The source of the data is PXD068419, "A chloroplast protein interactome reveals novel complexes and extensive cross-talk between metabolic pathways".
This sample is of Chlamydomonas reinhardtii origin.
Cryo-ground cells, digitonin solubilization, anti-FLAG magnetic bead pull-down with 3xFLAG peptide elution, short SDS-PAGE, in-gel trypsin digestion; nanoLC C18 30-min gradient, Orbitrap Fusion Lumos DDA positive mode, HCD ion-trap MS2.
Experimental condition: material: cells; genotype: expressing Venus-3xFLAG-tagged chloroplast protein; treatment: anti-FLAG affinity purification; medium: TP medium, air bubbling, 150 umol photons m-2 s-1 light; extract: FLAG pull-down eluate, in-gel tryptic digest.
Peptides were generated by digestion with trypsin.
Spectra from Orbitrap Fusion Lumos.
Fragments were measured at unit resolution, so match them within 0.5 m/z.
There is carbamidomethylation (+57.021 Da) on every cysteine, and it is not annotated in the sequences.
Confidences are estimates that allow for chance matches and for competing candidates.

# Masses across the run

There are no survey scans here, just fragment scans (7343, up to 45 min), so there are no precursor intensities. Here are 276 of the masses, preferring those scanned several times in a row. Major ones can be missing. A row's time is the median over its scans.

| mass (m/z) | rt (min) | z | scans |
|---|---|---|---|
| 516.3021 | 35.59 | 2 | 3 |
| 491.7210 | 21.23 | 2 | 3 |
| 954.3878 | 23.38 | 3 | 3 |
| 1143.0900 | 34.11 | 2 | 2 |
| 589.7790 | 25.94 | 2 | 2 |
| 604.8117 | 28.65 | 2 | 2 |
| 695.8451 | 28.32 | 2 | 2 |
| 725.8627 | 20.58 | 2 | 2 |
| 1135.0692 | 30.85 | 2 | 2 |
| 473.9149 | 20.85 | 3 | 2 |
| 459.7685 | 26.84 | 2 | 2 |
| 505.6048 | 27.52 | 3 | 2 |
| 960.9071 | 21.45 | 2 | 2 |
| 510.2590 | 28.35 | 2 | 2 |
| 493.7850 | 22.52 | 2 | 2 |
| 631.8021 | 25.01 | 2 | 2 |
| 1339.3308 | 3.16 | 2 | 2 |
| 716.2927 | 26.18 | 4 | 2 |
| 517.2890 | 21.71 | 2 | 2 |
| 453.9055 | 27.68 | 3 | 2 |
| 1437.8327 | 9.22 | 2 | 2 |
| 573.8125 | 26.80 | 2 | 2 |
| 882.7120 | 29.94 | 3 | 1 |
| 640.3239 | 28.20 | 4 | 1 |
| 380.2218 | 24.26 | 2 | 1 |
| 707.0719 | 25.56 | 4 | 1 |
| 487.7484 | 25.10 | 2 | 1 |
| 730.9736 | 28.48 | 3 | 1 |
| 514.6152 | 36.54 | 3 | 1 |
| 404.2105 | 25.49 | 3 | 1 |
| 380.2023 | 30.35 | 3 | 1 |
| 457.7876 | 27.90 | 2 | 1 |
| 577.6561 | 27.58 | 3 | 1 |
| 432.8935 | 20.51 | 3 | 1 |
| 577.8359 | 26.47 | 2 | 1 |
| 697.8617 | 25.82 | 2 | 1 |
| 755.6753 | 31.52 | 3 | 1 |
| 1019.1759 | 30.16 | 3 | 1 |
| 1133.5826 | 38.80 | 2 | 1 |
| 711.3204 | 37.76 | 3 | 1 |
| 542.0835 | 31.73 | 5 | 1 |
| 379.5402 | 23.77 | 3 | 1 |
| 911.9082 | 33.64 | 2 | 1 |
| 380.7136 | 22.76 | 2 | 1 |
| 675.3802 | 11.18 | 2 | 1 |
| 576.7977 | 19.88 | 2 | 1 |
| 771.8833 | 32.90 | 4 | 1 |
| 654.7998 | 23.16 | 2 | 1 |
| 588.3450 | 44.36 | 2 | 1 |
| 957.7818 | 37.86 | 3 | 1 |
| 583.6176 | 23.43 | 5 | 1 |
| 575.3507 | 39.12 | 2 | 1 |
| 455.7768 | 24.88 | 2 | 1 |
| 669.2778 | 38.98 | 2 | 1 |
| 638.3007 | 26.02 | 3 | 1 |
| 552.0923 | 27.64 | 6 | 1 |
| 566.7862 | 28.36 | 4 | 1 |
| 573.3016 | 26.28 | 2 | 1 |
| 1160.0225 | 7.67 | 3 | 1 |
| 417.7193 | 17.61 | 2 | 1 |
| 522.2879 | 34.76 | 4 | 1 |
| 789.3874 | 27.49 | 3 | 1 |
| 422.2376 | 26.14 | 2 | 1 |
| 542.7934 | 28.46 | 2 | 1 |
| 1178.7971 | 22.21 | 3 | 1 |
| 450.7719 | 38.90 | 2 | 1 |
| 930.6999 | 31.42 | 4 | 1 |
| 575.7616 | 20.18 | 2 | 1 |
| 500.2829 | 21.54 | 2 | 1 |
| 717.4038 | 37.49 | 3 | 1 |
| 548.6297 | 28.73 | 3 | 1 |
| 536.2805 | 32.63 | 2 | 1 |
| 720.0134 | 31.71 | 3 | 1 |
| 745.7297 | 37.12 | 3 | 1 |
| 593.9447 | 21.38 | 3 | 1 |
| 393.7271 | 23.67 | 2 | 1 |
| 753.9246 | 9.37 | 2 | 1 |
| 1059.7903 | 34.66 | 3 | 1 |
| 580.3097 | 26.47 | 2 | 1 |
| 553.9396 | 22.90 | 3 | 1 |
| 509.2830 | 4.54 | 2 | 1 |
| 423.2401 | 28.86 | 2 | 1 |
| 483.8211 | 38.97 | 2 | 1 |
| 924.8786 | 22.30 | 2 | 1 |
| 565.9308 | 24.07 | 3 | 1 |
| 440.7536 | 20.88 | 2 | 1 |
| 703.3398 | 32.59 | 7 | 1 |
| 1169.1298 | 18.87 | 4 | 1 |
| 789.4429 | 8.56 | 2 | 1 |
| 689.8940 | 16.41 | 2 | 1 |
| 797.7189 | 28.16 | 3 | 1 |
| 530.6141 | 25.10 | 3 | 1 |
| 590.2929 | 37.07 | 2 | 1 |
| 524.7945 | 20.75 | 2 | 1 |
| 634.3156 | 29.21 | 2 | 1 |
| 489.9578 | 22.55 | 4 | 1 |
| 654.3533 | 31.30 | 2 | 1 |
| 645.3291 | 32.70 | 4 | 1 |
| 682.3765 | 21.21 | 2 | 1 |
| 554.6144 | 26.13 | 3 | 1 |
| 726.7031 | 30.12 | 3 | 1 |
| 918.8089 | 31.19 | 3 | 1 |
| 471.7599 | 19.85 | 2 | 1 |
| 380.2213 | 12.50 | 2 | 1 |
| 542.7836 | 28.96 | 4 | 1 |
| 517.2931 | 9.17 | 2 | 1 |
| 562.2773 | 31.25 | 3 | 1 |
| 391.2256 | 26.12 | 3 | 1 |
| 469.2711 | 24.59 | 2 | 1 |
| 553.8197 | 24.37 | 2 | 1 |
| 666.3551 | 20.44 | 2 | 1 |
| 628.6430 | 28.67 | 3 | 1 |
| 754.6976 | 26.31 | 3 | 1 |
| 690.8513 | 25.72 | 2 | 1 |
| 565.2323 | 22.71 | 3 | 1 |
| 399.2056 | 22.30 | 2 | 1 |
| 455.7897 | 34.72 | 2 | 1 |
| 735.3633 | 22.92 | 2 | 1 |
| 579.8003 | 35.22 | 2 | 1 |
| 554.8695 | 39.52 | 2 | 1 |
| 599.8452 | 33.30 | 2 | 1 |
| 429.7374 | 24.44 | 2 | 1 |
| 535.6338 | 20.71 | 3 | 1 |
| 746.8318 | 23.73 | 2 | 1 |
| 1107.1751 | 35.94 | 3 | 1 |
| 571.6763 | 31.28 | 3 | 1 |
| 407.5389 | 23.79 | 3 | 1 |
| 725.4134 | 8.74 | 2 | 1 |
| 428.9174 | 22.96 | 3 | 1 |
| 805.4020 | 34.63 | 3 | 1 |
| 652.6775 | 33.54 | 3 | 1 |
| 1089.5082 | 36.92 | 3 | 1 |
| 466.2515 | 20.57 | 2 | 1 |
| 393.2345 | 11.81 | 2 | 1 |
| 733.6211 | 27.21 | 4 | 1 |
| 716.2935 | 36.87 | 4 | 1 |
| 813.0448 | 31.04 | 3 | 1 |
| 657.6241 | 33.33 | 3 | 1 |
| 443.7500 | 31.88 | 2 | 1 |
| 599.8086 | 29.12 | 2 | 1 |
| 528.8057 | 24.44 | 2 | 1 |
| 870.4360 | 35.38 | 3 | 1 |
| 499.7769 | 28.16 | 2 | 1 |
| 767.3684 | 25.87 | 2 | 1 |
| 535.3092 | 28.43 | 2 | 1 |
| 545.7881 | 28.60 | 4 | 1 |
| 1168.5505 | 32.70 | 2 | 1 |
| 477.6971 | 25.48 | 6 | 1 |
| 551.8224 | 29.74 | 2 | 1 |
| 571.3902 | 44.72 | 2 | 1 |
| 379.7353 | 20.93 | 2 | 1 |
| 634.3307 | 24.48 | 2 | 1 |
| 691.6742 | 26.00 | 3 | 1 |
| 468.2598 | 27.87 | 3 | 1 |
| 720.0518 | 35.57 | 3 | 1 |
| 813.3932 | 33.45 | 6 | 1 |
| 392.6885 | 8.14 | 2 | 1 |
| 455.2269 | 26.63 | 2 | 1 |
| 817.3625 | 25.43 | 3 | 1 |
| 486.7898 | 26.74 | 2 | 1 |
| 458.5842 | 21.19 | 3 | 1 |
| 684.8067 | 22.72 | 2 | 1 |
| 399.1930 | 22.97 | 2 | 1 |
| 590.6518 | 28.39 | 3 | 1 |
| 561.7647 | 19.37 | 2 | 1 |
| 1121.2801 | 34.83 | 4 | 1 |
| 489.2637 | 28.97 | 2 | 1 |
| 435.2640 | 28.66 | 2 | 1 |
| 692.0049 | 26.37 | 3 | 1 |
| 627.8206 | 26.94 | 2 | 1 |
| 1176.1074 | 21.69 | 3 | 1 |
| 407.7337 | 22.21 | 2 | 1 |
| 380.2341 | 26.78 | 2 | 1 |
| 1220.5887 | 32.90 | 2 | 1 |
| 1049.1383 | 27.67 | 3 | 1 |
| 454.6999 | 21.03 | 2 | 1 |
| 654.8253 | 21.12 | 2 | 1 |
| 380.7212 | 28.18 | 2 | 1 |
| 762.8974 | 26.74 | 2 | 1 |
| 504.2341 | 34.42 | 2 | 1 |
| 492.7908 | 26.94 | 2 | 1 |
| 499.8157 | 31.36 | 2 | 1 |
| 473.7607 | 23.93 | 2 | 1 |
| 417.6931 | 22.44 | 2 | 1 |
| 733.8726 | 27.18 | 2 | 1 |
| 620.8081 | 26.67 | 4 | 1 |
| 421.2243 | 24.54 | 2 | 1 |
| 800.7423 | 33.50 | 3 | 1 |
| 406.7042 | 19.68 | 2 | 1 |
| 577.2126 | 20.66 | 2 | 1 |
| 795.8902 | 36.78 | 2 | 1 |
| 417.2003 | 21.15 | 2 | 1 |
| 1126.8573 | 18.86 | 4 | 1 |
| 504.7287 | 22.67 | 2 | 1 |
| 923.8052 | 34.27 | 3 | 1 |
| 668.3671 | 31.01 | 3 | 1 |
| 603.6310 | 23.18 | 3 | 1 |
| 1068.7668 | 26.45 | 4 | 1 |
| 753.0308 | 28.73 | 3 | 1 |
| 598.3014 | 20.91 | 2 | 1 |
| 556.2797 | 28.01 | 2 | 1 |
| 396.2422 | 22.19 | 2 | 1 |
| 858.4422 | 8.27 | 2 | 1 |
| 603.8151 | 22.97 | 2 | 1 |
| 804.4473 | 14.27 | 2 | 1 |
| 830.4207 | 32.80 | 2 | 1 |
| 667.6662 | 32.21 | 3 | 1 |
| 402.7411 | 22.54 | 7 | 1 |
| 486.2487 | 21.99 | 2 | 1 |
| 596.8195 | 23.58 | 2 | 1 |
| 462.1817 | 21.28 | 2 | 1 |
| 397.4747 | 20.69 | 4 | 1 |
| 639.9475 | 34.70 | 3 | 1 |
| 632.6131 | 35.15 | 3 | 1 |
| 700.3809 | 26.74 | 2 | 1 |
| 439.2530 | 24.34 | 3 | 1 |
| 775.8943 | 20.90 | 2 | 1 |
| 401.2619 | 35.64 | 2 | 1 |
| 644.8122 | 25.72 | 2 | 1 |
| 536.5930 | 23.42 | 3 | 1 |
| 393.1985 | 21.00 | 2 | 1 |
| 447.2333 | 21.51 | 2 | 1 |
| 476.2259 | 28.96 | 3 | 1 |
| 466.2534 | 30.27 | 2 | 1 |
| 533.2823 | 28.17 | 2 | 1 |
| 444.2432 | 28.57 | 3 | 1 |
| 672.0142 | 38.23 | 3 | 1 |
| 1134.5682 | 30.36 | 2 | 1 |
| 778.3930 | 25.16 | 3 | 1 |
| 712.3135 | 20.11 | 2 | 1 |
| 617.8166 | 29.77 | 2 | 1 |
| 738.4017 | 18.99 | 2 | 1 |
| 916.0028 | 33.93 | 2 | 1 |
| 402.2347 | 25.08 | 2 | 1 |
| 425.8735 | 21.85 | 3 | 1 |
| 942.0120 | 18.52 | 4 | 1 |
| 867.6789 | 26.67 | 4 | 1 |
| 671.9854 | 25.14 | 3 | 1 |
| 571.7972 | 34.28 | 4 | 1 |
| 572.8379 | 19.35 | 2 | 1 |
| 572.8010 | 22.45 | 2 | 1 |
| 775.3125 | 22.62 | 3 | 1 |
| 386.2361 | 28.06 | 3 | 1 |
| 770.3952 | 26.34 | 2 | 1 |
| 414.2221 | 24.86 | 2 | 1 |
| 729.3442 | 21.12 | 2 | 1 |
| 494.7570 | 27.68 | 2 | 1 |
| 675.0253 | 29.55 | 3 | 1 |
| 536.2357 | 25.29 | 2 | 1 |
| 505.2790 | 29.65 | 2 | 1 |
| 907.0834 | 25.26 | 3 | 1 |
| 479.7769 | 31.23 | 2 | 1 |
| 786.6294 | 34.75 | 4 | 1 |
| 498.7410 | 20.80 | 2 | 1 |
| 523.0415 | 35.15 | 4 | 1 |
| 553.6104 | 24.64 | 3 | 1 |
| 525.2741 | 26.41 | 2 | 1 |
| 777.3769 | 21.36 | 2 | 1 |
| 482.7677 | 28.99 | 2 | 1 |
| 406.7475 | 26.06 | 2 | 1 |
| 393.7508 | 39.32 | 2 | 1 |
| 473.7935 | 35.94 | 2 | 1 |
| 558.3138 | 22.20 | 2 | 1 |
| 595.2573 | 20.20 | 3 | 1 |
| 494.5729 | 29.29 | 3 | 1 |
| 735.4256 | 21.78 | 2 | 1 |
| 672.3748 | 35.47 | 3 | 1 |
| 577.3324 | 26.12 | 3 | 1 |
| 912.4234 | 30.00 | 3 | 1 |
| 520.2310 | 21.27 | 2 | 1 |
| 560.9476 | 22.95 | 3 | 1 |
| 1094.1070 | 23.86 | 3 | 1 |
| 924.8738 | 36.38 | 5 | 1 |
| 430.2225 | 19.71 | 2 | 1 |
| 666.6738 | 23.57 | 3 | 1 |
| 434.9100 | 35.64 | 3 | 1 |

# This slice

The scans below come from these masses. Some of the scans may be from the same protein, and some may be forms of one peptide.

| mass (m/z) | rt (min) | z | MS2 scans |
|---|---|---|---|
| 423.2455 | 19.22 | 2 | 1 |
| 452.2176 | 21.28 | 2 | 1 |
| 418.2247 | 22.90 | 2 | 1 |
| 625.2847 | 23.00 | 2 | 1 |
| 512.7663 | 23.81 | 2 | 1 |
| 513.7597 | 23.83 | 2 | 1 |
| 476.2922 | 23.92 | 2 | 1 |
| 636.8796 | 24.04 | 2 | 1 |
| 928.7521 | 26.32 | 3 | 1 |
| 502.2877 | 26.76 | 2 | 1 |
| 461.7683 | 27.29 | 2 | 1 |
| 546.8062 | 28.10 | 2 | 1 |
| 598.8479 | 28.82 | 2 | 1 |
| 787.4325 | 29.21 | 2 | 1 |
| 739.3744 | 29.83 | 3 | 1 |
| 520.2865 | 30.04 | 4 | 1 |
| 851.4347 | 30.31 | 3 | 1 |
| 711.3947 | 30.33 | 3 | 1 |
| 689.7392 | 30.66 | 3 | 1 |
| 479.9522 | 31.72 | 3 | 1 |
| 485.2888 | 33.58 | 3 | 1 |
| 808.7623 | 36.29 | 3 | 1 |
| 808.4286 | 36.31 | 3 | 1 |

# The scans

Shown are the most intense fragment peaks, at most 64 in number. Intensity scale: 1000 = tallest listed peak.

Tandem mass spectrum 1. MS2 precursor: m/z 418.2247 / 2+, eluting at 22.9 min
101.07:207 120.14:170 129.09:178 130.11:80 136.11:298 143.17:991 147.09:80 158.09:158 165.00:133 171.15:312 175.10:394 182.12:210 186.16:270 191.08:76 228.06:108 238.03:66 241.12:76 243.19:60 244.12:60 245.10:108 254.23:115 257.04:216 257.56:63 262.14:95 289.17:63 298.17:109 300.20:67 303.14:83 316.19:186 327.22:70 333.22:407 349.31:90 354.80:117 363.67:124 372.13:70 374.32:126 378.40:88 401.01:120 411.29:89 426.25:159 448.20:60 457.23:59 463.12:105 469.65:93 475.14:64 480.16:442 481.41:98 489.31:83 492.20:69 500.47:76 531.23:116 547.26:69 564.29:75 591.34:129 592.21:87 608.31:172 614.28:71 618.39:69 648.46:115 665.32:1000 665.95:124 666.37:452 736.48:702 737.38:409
Peptide: VAGQFASR
Match confidence: 0.99
Protein: Rhodanese domain-containing protein (CHLRE_01g028950v5, A0A2K3E6L6)
Fragment matches:
- 175.10: y(1)
- 262.14: y(2)
- 333.22: y(3)
- 480.16: y(4)
- 608.31: y(5)
- 665.32: y(6)
- 736.48: y(7)
- 171.15: b(2)
- 228.06: b(3)
- 158.09: y(1)-17
- 244.12: y(2)-18
- 245.10: y(2)-17
- 316.19: y(3)-17
- 143.17: a(2)
- 120.14: immonium F
- 737.38: y(7) 13C

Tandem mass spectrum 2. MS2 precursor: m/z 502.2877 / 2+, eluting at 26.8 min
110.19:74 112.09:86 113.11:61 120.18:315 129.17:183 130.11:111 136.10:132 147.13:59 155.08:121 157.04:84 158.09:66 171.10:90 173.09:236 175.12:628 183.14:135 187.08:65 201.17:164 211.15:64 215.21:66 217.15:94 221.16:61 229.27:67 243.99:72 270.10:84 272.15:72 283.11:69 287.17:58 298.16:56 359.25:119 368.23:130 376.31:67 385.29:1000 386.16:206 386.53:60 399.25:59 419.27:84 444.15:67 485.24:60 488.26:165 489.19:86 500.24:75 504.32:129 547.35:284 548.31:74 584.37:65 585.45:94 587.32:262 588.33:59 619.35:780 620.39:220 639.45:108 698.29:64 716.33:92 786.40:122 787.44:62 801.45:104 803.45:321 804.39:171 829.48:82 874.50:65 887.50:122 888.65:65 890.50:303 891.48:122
Peptide: VTFRDPIR
Match confidence: 0.95
Protein: Uncharacterized protein (CHLRE_12g535851v5, A0A2K3D552)
Fragment matches:
- 175.12: y(1)
- 385.29: y(3)
- 500.24: y(4)
- 803.45: y(6)
- 201.17: b(2)
- 504.32: b(4)
- 619.35: b(5)
- 716.33: b(6)
- 829.48: b(7)
- 157.04: y(1)-18
- 368.23: y(3)-17
- 887.50: y(7)-17
- 183.14: b(2)-18
- 698.29: b(6)-18
- 173.09: a(2)
- 801.45: a(7)
- 120.18: immonium F
- 386.16: y(3) 13C
- 620.39: b(5) 13C
- 804.39: y(6) 13C
- 888.65: y(7)-17 13C

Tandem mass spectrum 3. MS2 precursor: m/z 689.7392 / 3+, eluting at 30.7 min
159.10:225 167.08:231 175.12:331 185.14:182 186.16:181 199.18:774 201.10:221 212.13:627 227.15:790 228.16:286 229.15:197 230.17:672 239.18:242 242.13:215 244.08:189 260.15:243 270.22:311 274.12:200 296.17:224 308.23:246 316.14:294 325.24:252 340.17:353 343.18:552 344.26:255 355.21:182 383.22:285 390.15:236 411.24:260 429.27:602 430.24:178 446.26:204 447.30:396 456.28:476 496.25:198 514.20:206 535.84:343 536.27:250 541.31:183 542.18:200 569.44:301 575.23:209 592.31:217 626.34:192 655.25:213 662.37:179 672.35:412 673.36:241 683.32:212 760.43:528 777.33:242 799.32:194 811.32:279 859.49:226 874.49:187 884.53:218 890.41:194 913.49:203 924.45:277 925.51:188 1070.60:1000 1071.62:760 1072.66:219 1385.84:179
Peptide: TKIILISDIPNVGKEGEIK
Match confidence: 0.99
Protein: Large ribosomal subunit protein bL9c (CHLRE_12g556050v5, A0A2K3D5T7)
Fragment matches:
- 260.15: y(2)
- 446.26: y(4)
- 575.23: y(5)
- 760.43: y(7)
- 859.49: y(8)
- 1070.60: y(10)
- 535.84: y(10)(2+)
- 592.31: y(11)(2+)
- 1385.84: y(13)
- 230.17: b(2)
- 343.18: b(3)
- 456.28: b(4)
- 569.44: b(5)
- 884.53: b(8)
- 242.13: y(2)-18
- 429.27: y(4)-17
- 212.13: b(2)-18
- 325.24: b(3)-18 or y(9)(3+)
- 430.24: y(4)-17 13C
- 1071.62: y(10) 13C

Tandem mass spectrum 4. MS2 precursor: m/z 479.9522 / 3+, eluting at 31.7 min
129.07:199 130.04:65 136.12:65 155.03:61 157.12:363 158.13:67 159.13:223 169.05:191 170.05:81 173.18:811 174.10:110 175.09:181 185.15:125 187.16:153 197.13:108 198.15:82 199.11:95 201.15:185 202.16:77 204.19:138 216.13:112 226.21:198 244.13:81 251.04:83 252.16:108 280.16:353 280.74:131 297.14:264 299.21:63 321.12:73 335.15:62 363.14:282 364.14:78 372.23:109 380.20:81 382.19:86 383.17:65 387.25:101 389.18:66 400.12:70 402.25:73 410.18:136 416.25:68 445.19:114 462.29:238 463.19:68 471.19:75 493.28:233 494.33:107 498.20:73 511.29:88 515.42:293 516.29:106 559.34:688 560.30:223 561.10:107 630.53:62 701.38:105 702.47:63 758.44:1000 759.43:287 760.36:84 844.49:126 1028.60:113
Peptide: AIPQALTLAPVTSR
Match confidence: 0.99
Protein: RimM N-terminal domain-containing protein (CHLRE_03g191950v5, A0A2K3DYE1)
Fragment matches:
- 175.09: y(1)
- 363.14: y(3)
- 462.29: y(4)
- 559.34: y(5)
- 280.16: y(5)(2+)
- 630.53: y(6)
- 372.23: y(7)(2+)
- 844.49: y(8)
- 1028.60: y(10)
- 185.15: b(2)
- 410.18: b(4)
- 244.13: y(2)-18
- 157.12: a(2) or y(1)-18
- 364.14: y(3) 13C
- 560.30: y(5) 13C

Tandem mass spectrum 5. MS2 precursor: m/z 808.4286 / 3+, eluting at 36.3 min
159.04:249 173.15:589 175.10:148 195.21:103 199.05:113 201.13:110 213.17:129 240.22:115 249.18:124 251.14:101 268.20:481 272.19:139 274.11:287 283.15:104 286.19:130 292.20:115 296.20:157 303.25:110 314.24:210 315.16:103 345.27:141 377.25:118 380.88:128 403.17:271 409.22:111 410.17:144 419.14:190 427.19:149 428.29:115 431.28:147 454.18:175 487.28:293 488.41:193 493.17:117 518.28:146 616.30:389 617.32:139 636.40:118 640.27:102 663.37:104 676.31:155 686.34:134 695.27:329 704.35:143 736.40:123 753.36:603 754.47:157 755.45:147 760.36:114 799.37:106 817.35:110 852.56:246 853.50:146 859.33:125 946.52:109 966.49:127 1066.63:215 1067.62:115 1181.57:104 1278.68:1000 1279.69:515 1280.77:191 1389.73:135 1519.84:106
Peptide: TVPGLYSWLQPDTIVHEAIGAR
Match confidence: 0.98
Protein: Choice-of-anchor I domain-containing protein (CHLRE_08g359300v5, A8JGF3)
Fragment matches:
- 175.10: y(1)
- 303.25: y(3)
- 487.28: y(5)
- 616.30: y(6)
- 753.36: y(7)
- 377.25: y(7)(2+)
- 852.56: y(8)
- 1066.63: y(10)
- 1181.57: y(11)
- 1278.68: y(12)
- 640.27: y(12)(2+)
- 704.35: y(13)(2+)
- 1519.84: y(14)
- 760.36: y(14)(2+)
- 201.13: b(2)
- 736.40: y(7)-17
- 1389.73: y(13)-17
- 173.15: a(2)
- 427.19: y(12)(3+) or y(8)(2+)
- 159.04: immonium W
- 617.32: y(6) 13C
- 754.47: y(7) 13C
- 1067.62: y(10) 13C
- 1279.69: y(12) 13C

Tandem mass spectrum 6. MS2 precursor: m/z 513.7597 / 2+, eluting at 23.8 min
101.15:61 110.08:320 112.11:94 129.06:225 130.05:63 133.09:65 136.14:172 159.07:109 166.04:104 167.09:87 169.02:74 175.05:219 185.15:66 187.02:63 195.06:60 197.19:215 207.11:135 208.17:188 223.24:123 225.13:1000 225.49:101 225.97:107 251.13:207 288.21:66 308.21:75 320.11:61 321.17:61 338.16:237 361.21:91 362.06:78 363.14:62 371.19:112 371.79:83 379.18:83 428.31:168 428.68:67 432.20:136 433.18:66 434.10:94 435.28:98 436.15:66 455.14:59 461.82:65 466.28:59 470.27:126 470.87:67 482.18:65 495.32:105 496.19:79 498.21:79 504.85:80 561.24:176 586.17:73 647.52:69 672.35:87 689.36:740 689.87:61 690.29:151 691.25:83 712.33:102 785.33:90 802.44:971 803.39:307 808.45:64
Peptide: SHIQEAWR
Match confidence: 0.99
Protein: Catalase (CHLRE_09g417150v5, A8J537)
Fragment matches:
- 175.05: y(1)
- 361.21: y(2)
- 432.20: y(3)
- 561.24: y(4)
- 689.36: y(5)
- 802.44: y(6)
- 470.27: y(7)(2+)
- 225.13: b(2)
- 338.16: b(3)
- 466.28: b(4)
- 785.33: y(6)-17
- 207.11: b(2)-18
- 320.11: b(3)-18
- 321.17: b(3)-17
- 197.19: a(2)
- 504.85: p-18(2+)
- 110.08: immonium H
- 159.07: immonium W
- 803.39: y(6) 13C

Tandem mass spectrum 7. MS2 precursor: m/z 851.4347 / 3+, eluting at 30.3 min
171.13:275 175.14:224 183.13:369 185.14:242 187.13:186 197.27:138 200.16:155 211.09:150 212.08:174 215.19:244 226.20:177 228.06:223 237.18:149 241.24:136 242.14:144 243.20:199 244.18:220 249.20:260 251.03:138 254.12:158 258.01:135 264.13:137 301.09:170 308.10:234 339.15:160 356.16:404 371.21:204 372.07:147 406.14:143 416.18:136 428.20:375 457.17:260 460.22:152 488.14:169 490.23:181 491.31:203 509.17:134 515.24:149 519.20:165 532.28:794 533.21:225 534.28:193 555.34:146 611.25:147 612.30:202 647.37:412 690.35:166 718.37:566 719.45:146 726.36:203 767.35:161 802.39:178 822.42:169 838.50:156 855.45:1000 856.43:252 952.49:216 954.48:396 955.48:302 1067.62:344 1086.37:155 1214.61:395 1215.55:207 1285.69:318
Peptide: LNQYLQTYDKAFIVHADNVGSR
Match confidence: 0.99
Protein: 60S acidic ribosomal protein P0 (CHLRE_12g520500v5, A8J5Z0)
Fragment matches:
- 175.14: y(1)
- 532.28: y(5)
- 647.37: y(6)
- 718.37: y(7)
- 855.45: y(8)
- 428.20: y(8)(2+)
- 954.48: y(9)
- 1067.62: y(10)
- 1214.61: y(11)
- 1285.69: y(12)
- 228.06: b(2)
- 356.16: b(3)
- 519.20: b(4)
- 244.18: y(2)-18
- 515.24: y(5)-17
- 211.09: b(2)-17
- 339.15: b(3)-17
- 200.16: a(2)
- 491.31: a(4)
- 533.21: y(5) 13C
- 719.45: y(7) 13C
- 856.43: y(8) 13C
- 955.48: y(9) 13C
- 1215.55: y(11) 13C

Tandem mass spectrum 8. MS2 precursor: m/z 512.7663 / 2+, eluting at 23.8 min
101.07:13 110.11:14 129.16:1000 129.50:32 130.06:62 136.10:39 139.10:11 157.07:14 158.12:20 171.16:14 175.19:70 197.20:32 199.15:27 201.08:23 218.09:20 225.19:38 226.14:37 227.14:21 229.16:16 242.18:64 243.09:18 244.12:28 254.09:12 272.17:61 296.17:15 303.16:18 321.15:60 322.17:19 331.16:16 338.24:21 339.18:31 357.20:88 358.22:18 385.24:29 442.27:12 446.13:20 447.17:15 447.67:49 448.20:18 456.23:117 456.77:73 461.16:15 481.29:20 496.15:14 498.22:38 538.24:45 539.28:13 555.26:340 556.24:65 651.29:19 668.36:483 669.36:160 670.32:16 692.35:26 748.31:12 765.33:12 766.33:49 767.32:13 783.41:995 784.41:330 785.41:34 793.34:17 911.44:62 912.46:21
Peptide: LKDIGCYR
Match confidence: 0.99
Protein: Uncharacterized protein (CHLRE_12g493950v5, A8JDP6)
Fragment matches:
- 175.19: y(1)
- 338.24: y(2)
- 498.22: y(3)
- 555.26: y(4)
- 668.36: y(5)
- 783.41: y(6)
- 911.44: y(7)
- 456.23: y(7)(2+)
- 242.18: b(2)
- 357.20: b(3)
- 321.15: y(2)-17
- 538.24: y(4)-17
- 766.33: y(6)-17
- 225.19: b(2)-17
- 339.18: b(3)-18
- 136.10: immonium Y
- 358.22: b(3) 13C
- 539.28: y(4)-17 13C
- 556.24: y(4) 13C
- 767.32: y(6)-17 13C
- 784.41: y(6) 13C
- 912.46: y(7) 13C

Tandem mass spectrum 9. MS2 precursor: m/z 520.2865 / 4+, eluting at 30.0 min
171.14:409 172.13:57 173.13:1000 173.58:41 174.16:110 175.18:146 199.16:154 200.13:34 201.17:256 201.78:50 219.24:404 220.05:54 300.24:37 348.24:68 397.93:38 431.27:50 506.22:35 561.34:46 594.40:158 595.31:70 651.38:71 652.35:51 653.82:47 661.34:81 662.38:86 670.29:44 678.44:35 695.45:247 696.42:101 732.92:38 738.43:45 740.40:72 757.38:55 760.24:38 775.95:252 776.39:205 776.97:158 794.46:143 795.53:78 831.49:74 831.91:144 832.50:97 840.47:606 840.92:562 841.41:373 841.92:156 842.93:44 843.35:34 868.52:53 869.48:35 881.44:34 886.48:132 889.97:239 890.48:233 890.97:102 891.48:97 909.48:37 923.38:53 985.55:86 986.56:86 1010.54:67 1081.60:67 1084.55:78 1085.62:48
Peptide: TVVVEAERLATDVTYQKR
Match confidence: 0.99
Protein: Small ribosomal subunit protein uS17c (CHLRE_02g118950v5, A8JGS2)
Fragment matches:
- 175.18: y(1)
- 431.27: y(3)
- 594.40: y(4)
- 695.45: y(5)
- 348.24: y(5)(2+)
- 794.46: y(6)
- 397.93: y(6)(2+)
- 909.48: y(7)
- 1010.54: y(8)
- 1081.60: y(9)
- 740.40: y(12)(2+)
- 775.95: y(13)(2+)
- 840.47: y(14)(2+)
- 889.97: y(15)(2+)
- 201.17: b(2)
- 300.24: b(3)
- 678.44: y(5)-17
- 831.49: y(14)-18(2+)
- 173.13: a(2)
- 595.31: y(4) 13C
- 696.42: y(5) 13C
- 795.53: y(6) 13C

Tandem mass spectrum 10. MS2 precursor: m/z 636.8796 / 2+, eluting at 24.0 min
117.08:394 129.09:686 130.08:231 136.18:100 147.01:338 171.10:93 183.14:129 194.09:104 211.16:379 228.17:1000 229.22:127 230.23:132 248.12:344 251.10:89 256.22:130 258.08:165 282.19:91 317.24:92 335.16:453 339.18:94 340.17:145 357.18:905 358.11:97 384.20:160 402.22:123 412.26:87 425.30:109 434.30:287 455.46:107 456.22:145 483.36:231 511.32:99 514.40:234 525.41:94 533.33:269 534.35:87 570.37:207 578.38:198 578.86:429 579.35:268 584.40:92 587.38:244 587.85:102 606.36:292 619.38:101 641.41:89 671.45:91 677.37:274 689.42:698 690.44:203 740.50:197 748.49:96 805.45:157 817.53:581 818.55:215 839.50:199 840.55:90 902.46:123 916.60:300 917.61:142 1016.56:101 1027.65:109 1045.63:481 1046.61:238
Peptide: VQEVKGVVVSTK
Match confidence: 0.99
Protein: Small ribosomal subunit protein uS17c (CHLRE_02g118950v5, A8JGS2)
Fragment matches:
- 147.01: y(1)
- 248.12: y(2)
- 335.16: y(3)
- 434.30: y(4)
- 533.33: y(5)
- 689.42: y(7)
- 817.53: y(8)
- 916.60: y(9)
- 1045.63: y(10)
- 587.38: y(11)(2+)
- 228.17: b(2)
- 357.18: b(3)
- 456.22: b(4)
- 584.40: b(5)
- 641.41: b(6)
- 740.50: b(7)
- 839.50: b(8)
- 129.09: y(1)-18
- 671.45: y(7)-18
- 1027.65: y(10)-18
- 211.16: b(2)-17
- 339.18: b(3)-18
- 340.17: b(3)-17
- 358.11: b(3) 13C
- 534.35: y(5) 13C
- 690.44: y(7) 13C
- 818.55: y(8) 13C
- 840.55: b(8) 13C
- 917.61: y(9) 13C
- 1046.61: y(10) 13C

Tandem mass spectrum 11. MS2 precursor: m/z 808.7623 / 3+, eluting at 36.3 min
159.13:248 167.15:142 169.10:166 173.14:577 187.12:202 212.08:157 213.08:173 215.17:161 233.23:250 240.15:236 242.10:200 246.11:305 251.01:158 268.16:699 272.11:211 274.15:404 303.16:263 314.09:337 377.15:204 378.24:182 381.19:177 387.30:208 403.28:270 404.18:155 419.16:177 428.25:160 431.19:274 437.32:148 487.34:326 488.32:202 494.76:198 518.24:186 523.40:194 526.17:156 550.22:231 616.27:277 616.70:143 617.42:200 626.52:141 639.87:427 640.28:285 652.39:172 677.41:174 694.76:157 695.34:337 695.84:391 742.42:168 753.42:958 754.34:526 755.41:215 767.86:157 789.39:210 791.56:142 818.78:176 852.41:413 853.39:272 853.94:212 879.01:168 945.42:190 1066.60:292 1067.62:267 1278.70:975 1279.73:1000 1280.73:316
Peptide: TVPGLYSWLQPDTIVHEAIGAR with an M+1 precursor
Match confidence: 0.90
Protein: Choice-of-anchor I domain-containing protein (CHLRE_08g359300v5, A8JGF3)
Fragment matches:
- 246.11: y(2)
- 303.16: y(3)
- 487.34: y(5)
- 616.27: y(6)
- 753.42: y(7)
- 377.15: y(7)(2+)
- 852.41: y(8)
- 1066.60: y(10)
- 1278.70: y(12)
- 639.87: y(12)(2+)
- 853.94: y(15)(2+)
- 173.14: a(2)
- 159.13: immonium W
- 754.34: y(7) 13C

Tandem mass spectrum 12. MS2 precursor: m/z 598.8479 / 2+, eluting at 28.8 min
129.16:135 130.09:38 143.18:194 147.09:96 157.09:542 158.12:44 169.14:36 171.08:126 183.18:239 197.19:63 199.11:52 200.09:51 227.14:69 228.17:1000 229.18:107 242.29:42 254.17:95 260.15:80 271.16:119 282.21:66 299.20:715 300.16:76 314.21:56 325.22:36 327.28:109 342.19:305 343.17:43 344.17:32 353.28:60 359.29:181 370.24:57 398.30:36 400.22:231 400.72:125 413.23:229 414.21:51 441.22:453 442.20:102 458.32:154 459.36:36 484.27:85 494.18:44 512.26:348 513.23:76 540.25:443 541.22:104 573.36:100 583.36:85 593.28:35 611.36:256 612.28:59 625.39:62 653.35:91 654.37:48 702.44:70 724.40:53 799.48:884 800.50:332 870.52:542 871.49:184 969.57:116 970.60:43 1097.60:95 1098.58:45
Peptide: VGAVAPEDVVIK
Match confidence: 0.99
Protein: 60S acidic ribosomal protein P0 (CHLRE_12g520500v5, A8J5Z0)
Fragment matches:
- 147.09: y(1)
- 260.15: y(2)
- 359.29: y(3)
- 458.32: y(4)
- 573.36: y(5)
- 702.44: y(6)
- 799.48: y(7)
- 400.22: y(7)(2+)
- 870.52: y(8)
- 969.57: y(9)
- 1097.60: y(11)
- 157.09: b(2)
- 228.17: b(3)
- 327.28: b(4)
- 398.30: b(5)
- 242.29: y(2)-18
- 299.20: a(4)
- 370.24: a(5)
- 129.16: a(2) or y(1)-18
- 459.36: y(4) 13C
- 800.50: y(7) 13C
- 871.49: y(8) 13C
- 970.60: y(9) 13C
- 1098.58: y(11) 13C

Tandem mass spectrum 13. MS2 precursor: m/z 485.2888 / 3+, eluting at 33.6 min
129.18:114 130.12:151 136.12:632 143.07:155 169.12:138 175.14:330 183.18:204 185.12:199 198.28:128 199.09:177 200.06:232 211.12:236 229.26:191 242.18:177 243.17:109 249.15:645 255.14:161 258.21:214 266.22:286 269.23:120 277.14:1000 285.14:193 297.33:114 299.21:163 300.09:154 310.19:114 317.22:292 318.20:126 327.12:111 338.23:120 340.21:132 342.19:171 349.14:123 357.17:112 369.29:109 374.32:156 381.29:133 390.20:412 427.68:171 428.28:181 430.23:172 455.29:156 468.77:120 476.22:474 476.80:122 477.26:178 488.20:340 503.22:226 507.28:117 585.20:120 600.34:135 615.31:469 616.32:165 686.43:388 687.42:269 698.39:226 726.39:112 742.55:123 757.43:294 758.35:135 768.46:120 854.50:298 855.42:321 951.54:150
Peptide: LYLLPPAAQGLAAR
Match confidence: 0.99
Protein: RimM N-terminal domain-containing protein (CHLRE_03g191950v5, A0A2K3DYE1)
Fragment matches:
- 175.14: y(1)
- 317.22: y(3)
- 430.23: y(4)
- 615.31: y(6)
- 686.43: y(7)
- 757.43: y(8)
- 854.50: y(9)
- 427.68: y(9)(2+)
- 951.54: y(10)
- 476.22: y(10)(2+)
- 277.14: b(2)
- 390.20: b(3)
- 503.22: b(4)
- 600.34: b(5)
- 768.46: b(7)
- 299.21: y(3)-18
- 249.15: a(2)
- 136.12: immonium Y
- 616.32: y(6) 13C
- 758.35: y(8) 13C

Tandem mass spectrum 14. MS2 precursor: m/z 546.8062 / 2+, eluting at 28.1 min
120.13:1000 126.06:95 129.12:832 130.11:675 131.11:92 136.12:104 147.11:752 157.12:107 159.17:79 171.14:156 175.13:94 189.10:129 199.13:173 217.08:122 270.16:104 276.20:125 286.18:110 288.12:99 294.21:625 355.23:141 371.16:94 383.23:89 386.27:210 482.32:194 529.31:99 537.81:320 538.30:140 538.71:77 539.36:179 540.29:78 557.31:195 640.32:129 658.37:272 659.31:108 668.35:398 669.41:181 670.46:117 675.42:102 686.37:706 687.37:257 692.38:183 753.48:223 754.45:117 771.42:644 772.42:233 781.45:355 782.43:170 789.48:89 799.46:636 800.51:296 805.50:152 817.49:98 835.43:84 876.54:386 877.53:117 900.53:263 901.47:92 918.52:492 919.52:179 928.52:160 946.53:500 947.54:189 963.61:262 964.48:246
Peptide: ESAIREIFK
Match confidence: 0.99
Protein: Small ribosomal subunit protein uS11c (rps11, Q7YKX3)
Fragment matches:
- 147.11: y(1)
- 294.21: y(2)
- 692.38: y(5)
- 805.50: y(6)
- 876.54: y(7)
- 963.61: y(8)
- 482.32: y(8)(2+)
- 217.08: b(2)
- 288.12: b(3)
- 557.31: b(5)
- 686.37: b(6)
- 799.46: b(7)
- 946.53: b(8)
- 129.12: y(1)-18
- 276.20: y(2)-18
- 675.42: y(5)-17
- 199.13: b(2)-18
- 270.16: b(3)-18
- 383.23: b(4)-18
- 539.36: b(5)-18
- 668.35: b(6)-18
- 781.45: b(7)-18
- 928.52: b(8)-18
- 189.10: a(2)
- 529.31: a(5)
- 658.37: a(6)
- 537.81: p-18(2+)
- 120.13: immonium F
- 669.41: b(6)-18 13C
- 687.37: b(6) 13C
- 800.51: b(7) 13C
- 877.53: y(7) 13C
- 947.54: b(8) 13C

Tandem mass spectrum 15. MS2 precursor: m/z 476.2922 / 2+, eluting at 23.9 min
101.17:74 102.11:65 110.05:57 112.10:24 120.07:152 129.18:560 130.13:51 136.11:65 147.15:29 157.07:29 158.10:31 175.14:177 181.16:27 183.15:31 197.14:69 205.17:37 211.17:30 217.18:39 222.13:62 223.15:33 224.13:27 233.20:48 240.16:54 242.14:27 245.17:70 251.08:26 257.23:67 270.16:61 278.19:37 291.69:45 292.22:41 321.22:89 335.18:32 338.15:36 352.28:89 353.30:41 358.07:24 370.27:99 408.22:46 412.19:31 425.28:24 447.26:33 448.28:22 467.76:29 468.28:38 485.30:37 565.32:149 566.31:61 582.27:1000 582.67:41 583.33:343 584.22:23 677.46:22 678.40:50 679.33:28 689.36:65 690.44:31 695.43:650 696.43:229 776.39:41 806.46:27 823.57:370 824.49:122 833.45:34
Peptide: KKLPFYR
Match confidence: 0.99
Protein: 30S ribosomal protein S16, chloroplastic (CHLRE_12g494450v5, A8JDN8)
Fragment matches:
- 175.14: y(1)
- 338.15: y(2)
- 485.30: y(3)
- 582.27: y(4)
- 695.43: y(5)
- 823.57: y(6)
- 257.23: b(2)
- 370.27: b(3)
- 158.10: y(1)-17
- 321.22: y(2)-17
- 468.28: y(3)-17
- 565.32: y(4)-17
- 678.40: y(5)-17
- 806.46: y(6)-17
- 240.16: b(2)-17
- 352.28: b(3)-18
- 101.17: a(1)
- 120.07: immonium F
- 136.11: immonium Y
- 566.31: y(4)-17 13C
- 679.33: y(5)-17 13C
- 696.43: y(5) 13C
- 824.49: y(6) 13C

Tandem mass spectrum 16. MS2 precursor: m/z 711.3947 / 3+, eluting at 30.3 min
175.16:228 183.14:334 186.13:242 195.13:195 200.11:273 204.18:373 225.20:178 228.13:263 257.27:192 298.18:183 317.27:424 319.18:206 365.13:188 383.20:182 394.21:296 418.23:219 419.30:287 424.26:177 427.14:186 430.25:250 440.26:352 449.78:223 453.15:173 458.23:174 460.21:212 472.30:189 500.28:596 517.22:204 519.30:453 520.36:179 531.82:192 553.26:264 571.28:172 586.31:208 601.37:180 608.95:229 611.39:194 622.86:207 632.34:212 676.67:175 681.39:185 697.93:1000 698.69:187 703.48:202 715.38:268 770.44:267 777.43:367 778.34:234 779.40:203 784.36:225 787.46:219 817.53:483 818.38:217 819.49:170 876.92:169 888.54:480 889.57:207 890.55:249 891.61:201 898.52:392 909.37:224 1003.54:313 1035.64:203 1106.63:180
Peptide: KLEEKAQAQAFANALTTIGK
Match confidence: 0.99
Protein: Large ribosomal subunit protein bL9c (CHLRE_12g556050v5, A0A2K3D5T7)
Fragment matches:
- 204.18: y(2)
- 317.27: y(3)
- 418.23: y(4)
- 519.30: y(5)
- 632.34: y(6)
- 703.48: y(7)
- 817.53: y(8)
- 888.54: y(9)
- 1035.64: y(10)
- 1106.63: y(11)
- 500.28: b(4)
- 898.52: b(8)
- 449.78: b(8)(2+)
- 622.86: b(11)(2+)
- 715.38: b(13)(2+)
- 225.20: b(2)-17
- 611.39: b(5)-17
- 681.39: b(6)-18
- 472.30: a(4)
- 186.13: y(2)-18 or b(3)(2+)
- 520.36: y(5) 13C
- 818.38: y(8) 13C
- 889.57: y(9) 13C

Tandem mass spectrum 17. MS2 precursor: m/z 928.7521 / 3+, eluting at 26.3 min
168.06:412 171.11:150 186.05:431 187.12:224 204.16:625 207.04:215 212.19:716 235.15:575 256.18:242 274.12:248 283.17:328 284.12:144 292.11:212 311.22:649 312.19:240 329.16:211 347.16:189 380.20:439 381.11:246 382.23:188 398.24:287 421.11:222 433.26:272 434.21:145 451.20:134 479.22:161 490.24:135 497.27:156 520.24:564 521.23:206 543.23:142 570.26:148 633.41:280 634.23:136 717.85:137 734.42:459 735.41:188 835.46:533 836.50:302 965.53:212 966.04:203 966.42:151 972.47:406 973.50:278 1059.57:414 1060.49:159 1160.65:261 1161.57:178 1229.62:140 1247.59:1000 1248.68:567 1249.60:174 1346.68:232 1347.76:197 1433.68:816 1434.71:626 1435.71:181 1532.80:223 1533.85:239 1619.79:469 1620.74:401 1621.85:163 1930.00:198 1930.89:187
Peptide: no peptide assigned

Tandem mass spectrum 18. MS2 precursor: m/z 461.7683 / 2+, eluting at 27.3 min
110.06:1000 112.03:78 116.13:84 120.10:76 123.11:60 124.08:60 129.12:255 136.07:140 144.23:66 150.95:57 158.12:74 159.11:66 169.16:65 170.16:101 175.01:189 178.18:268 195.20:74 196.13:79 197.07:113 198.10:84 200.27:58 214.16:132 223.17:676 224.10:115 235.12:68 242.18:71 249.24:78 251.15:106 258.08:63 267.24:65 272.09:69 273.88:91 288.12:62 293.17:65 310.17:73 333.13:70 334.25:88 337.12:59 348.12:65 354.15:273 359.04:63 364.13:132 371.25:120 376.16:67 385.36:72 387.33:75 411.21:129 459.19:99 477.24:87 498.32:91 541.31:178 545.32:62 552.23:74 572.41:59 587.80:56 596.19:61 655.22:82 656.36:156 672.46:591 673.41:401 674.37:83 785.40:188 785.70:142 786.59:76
Peptide: HIMGLPVR
Match confidence: 0.99
Protein: Uncharacterized protein (CHLRE_12g493950v5, A8JDP6)
Fragment matches:
- 175.01: y(1)
- 371.25: y(3)
- 541.31: y(5)
- 672.46: y(6)
- 785.40: y(7)
- 251.15: b(2)
- 552.23: b(5)
- 158.12: y(1)-17
- 364.13: b(3)-18
- 223.17: a(2)
- 411.21: a(4)
- 354.15: a(3) or y(3)-17

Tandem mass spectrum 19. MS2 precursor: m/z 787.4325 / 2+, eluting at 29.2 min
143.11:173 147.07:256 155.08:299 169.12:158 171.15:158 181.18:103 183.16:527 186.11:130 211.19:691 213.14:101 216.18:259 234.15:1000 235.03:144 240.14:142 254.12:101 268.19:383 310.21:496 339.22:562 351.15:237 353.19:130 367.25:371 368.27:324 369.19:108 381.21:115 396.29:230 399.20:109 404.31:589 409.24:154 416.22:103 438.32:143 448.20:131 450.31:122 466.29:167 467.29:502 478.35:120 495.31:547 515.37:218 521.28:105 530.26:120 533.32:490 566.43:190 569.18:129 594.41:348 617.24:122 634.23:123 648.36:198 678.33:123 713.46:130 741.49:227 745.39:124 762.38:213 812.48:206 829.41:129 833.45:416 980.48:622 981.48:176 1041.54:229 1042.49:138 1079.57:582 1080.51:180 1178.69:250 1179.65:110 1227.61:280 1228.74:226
Peptide: KGPLVVFANDEGISK
Match confidence: 0.99
Protein: Large ribosomal subunit protein uL4 C-terminal domain-containing protein (CHLRE_09g397697v5, A8J0I0)
Fragment matches:
- 147.07: y(1)
- 234.15: y(2)
- 404.31: y(4)
- 533.32: y(5)
- 648.36: y(6)
- 762.38: y(7)
- 833.45: y(8)
- 980.48: y(9)
- 1079.57: y(10)
- 1178.69: y(11)
- 186.11: b(2)
- 396.29: b(4)
- 495.31: b(5)
- 594.41: b(6)
- 741.49: b(7)
- 812.48: b(8)
- 1041.54: b(10)
- 521.28: b(10)(2+)
- 1227.61: b(12)
- 216.18: y(2)-18
- 745.39: y(7)-17
- 169.12: b(2)-17
- 478.35: b(5)-17
- 566.43: a(6)
- 713.46: a(7)
- 981.48: y(9) 13C
- 1042.49: b(10) 13C
- 1080.51: y(10) 13C
- 1179.65: y(11) 13C
- 1228.74: b(12) 13C

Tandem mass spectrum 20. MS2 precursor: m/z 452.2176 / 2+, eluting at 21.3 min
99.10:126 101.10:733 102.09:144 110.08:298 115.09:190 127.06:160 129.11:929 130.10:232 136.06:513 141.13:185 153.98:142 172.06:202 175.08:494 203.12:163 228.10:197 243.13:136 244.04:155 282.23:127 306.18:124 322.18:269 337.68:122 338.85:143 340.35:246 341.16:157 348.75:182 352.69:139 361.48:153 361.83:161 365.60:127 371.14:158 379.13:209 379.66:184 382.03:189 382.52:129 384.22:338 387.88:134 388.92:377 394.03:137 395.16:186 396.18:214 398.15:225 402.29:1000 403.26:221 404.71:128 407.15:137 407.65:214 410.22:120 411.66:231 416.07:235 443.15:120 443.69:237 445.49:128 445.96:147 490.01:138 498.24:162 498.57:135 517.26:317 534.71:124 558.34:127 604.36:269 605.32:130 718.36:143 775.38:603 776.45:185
Peptide: GAGGGSDGGLR
Match confidence: 0.95
Protein: rRNA adenine N(6)-methyltransferase (CHLRE_01g042900v5, A0A2K3E7J2)
Fragment matches:
- 175.08: y(1)
- 402.29: y(4)
- 517.26: y(5)
- 604.36: y(6)
- 718.36: y(8)
- 775.38: y(9)
- 129.11: b(2)
- 243.13: b(4)
- 384.22: y(4)-18
- 101.10: a(2)
- 443.15: p-18(2+)
- 403.26: y(4) 13C
- 605.32: y(6) 13C
- 776.45: y(9) 13C

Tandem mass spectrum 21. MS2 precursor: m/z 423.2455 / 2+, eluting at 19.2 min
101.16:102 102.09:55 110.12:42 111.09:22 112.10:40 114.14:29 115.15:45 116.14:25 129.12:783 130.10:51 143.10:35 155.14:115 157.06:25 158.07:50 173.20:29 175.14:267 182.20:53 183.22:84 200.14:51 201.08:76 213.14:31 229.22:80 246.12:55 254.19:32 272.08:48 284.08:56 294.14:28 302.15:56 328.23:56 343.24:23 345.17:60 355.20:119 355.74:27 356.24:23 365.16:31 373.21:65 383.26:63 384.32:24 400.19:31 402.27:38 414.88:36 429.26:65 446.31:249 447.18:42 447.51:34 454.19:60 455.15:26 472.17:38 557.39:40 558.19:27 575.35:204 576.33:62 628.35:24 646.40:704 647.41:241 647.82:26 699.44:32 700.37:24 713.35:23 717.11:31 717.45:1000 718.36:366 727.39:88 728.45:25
Peptide: KAAETVAR
Match confidence: 0.99
Protein: Small ribosomal subunit protein uS11c (rps11, Q7YKX3)
Fragment matches:
- 175.14: y(1)
- 246.12: y(2)
- 345.17: y(3)
- 446.31: y(4)
- 575.35: y(5)
- 646.40: y(6)
- 717.45: y(7)
- 200.14: b(2)
- 400.19: b(4)
- 328.23: y(3)-17
- 429.26: y(4)-17
- 557.39: y(5)-18
- 628.35: y(6)-18
- 699.44: y(7)-18
- 182.20: b(2)-18
- 183.22: b(2)-17
- 254.19: b(3)-17
- 383.26: b(4)-17
- 101.16: a(1)
- 447.18: y(4) 13C
- 576.33: y(5) 13C
- 647.41: y(6) 13C
- 718.36: y(7) 13C

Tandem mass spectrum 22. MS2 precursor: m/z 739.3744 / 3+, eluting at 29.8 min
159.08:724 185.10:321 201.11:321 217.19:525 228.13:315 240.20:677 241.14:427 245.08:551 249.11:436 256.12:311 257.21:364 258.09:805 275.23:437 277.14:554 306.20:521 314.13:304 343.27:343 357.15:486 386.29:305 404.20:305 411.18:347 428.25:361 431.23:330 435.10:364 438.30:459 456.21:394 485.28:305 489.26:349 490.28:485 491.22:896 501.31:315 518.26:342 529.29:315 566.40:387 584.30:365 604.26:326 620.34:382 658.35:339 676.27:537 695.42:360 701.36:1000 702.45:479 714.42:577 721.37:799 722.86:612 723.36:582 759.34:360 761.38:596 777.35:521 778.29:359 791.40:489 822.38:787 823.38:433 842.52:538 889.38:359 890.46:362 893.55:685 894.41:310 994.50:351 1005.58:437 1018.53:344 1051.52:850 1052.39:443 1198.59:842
Peptide: SAFEKLDKVFGTATTESEQK
Match confidence: 0.99
Protein: Large ribosomal subunit protein uL4 C-terminal domain-containing protein (CHLRE_09g397697v5, A8J0I0)
Fragment matches:
- 275.23: y(2)
- 404.20: y(3)
- 491.22: y(4)
- 620.34: y(5)
- 721.37: y(6)
- 822.38: y(7)
- 893.55: y(8)
- 994.50: y(9)
- 1051.52: y(10)
- 1198.59: y(11)
- 159.08: b(2)
- 306.20: b(3)
- 791.40: b(7)
- 1018.53: b(9)
- 257.21: y(2)-18
- 823.38: y(7) 13C
- 894.41: y(8) 13C
- 1052.39: y(10) 13C

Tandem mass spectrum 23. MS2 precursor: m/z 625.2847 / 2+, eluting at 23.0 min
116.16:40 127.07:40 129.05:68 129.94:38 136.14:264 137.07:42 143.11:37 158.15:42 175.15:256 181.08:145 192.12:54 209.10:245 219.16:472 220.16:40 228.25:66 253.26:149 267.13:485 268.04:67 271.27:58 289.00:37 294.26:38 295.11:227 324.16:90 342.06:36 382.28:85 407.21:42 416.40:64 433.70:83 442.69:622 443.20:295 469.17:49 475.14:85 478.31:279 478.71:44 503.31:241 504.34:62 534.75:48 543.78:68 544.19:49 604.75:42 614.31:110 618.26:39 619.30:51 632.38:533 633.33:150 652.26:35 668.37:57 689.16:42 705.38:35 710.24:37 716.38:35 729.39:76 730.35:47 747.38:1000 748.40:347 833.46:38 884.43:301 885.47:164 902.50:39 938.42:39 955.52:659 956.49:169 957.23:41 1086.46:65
Peptide: YMAHDESGALR
Match confidence: 0.99
Protein: Small ribosomal subunit protein uS17c (CHLRE_02g118950v5, A8JGS2)
Fragment matches:
- 175.15: y(1)
- 416.40: y(4)
- 632.38: y(6)
- 747.38: y(7)
- 884.43: y(8)
- 442.69: y(8)(2+)
- 955.52: y(9)
- 478.31: y(9)(2+)
- 1086.46: y(10)
- 543.78: y(10)(2+)
- 295.11: b(2)
- 618.26: b(5)
- 158.15: y(1)-17
- 271.27: y(2)-17
- 614.31: y(6)-18
- 433.70: y(8)-18(2+)
- 938.42: y(9)-17
- 267.13: a(2)
- 475.14: a(4)
- 503.31: y(5) or b(4)
- 633.33: y(6) 13C
- 748.40: y(7) 13C
- 885.47: y(8) 13C
- 956.49: y(9) 13C

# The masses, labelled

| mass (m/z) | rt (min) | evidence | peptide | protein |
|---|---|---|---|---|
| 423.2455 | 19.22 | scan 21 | KAAETVAR | rps11 |
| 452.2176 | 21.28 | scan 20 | GAGGGSDGGLR | rRNA adenine N(6)-methyltransferase (A0A2K3E7J2) |
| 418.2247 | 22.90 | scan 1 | VAGQFASR | Rhodanese domain-containing protein (A0A2K3E6L6) |
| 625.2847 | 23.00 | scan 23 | YMAHDESGALR | Small ribosomal subunit protein uS17c (A8JGS2) |
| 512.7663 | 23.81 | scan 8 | LKDIGCYR | Uncharacterized protein (A8JDP6) |
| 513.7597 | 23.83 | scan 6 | SHIQEAWR | Catalase (A8J537) |
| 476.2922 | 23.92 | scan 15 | KKLPFYR | 30S ribosomal protein S16, chloroplastic (A8JDN8) |
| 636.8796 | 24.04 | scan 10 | VQEVKGVVVSTK | Small ribosomal subunit protein uS17c (A8JGS2) |
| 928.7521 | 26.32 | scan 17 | unassigned | - |
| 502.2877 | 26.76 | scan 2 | VTFRDPIR | Uncharacterized protein (A0A2K3D552) |
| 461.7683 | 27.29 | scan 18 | HIMGLPVR | Uncharacterized protein (A8JDP6) |
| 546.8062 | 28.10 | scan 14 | ESAIREIFK | rps11 |
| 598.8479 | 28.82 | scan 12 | VGAVAPEDVVIK | 60S acidic ribosomal protein P0 (A8J5Z0) |
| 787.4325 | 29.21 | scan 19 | KGPLVVFANDEGISK | Large ribosomal subunit protein uL4 C-terminal domain-containing protein (A8J0I0) |
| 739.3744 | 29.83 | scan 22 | SAFEKLDKVFGTATTESEQK | Large ribosomal subunit protein uL4 C-terminal domain-containing protein (A8J0I0) |
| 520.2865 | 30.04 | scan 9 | TVVVEAERLATDVTYQKR | Small ribosomal subunit protein uS17c (A8JGS2) |
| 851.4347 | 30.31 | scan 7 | LNQYLQTYDKAFIVHADNVGSR | 60S acidic ribosomal protein P0 (A8J5Z0) |
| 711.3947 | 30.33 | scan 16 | KLEEKAQAQAFANALTTIGK | Large ribosomal subunit protein bL9c (A0A2K3D5T7) |
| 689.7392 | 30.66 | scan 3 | TKIILISDIPNVGKEGEIK | Large ribosomal subunit protein bL9c (A0A2K3D5T7) |
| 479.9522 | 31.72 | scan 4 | AIPQALTLAPVTSR | RimM N-terminal domain-containing protein (A0A2K3DYE1) |
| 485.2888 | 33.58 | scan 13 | LYLLPPAAQGLAAR | RimM N-terminal domain-containing protein (A0A2K3DYE1) |
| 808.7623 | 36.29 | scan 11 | TVPGLYSWLQPDTIVHEAIGAR with an M+1 precursor | Choice-of-anchor I domain-containing protein (A8JGF3) |
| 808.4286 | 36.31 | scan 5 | TVPGLYSWLQPDTIVHEAIGAR | Choice-of-anchor I domain-containing protein (A8JGF3) |

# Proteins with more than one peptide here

- Scans 3 and 16: 2 peptides of Large ribosomal subunit protein bL9c (CHLRE_12g556050v5, A0A2K3D5T7). These scans cover residues 37-55 and 94-113 of its 200 residues.
- Scans 4 and 13: 2 peptides of RimM N-terminal domain-containing protein (CHLRE_03g191950v5, A0A2K3DYE1). These scans cover residues 141-168 of its 406 residues.
- Scans 7 and 12: 2 peptides of 60S acidic ribosomal protein P0 (CHLRE_12g520500v5, A8J5Z0). These scans cover residues 18-39 and 121-132 of its 320 residues.
- Scans 8 and 18: 2 peptides of Uncharacterized protein (CHLRE_12g493950v5, A8JDP6). These scans cover residues 120-127 and 131-138 of its 164 residues.
- Scans 9, 10 and 23: 3 peptides of Small ribosomal subunit protein uS17c (CHLRE_02g118950v5, A8JGS2). These scans cover residues 27-38, 42-59 and 66-76 of its 105 residues.
- Scans 14 and 21: 2 peptides of Small ribosomal subunit protein uS11c (rps11, Q7YKX3). These scans cover residues 66-73 and 95-103 of its 130 residues.
- Scans 19 and 22: 2 peptides of Large ribosomal subunit protein uL4 C-terminal domain-containing protein (CHLRE_09g397697v5, A8J0I0). These scans cover residues 205-219 and 255-274 of its 410 residues.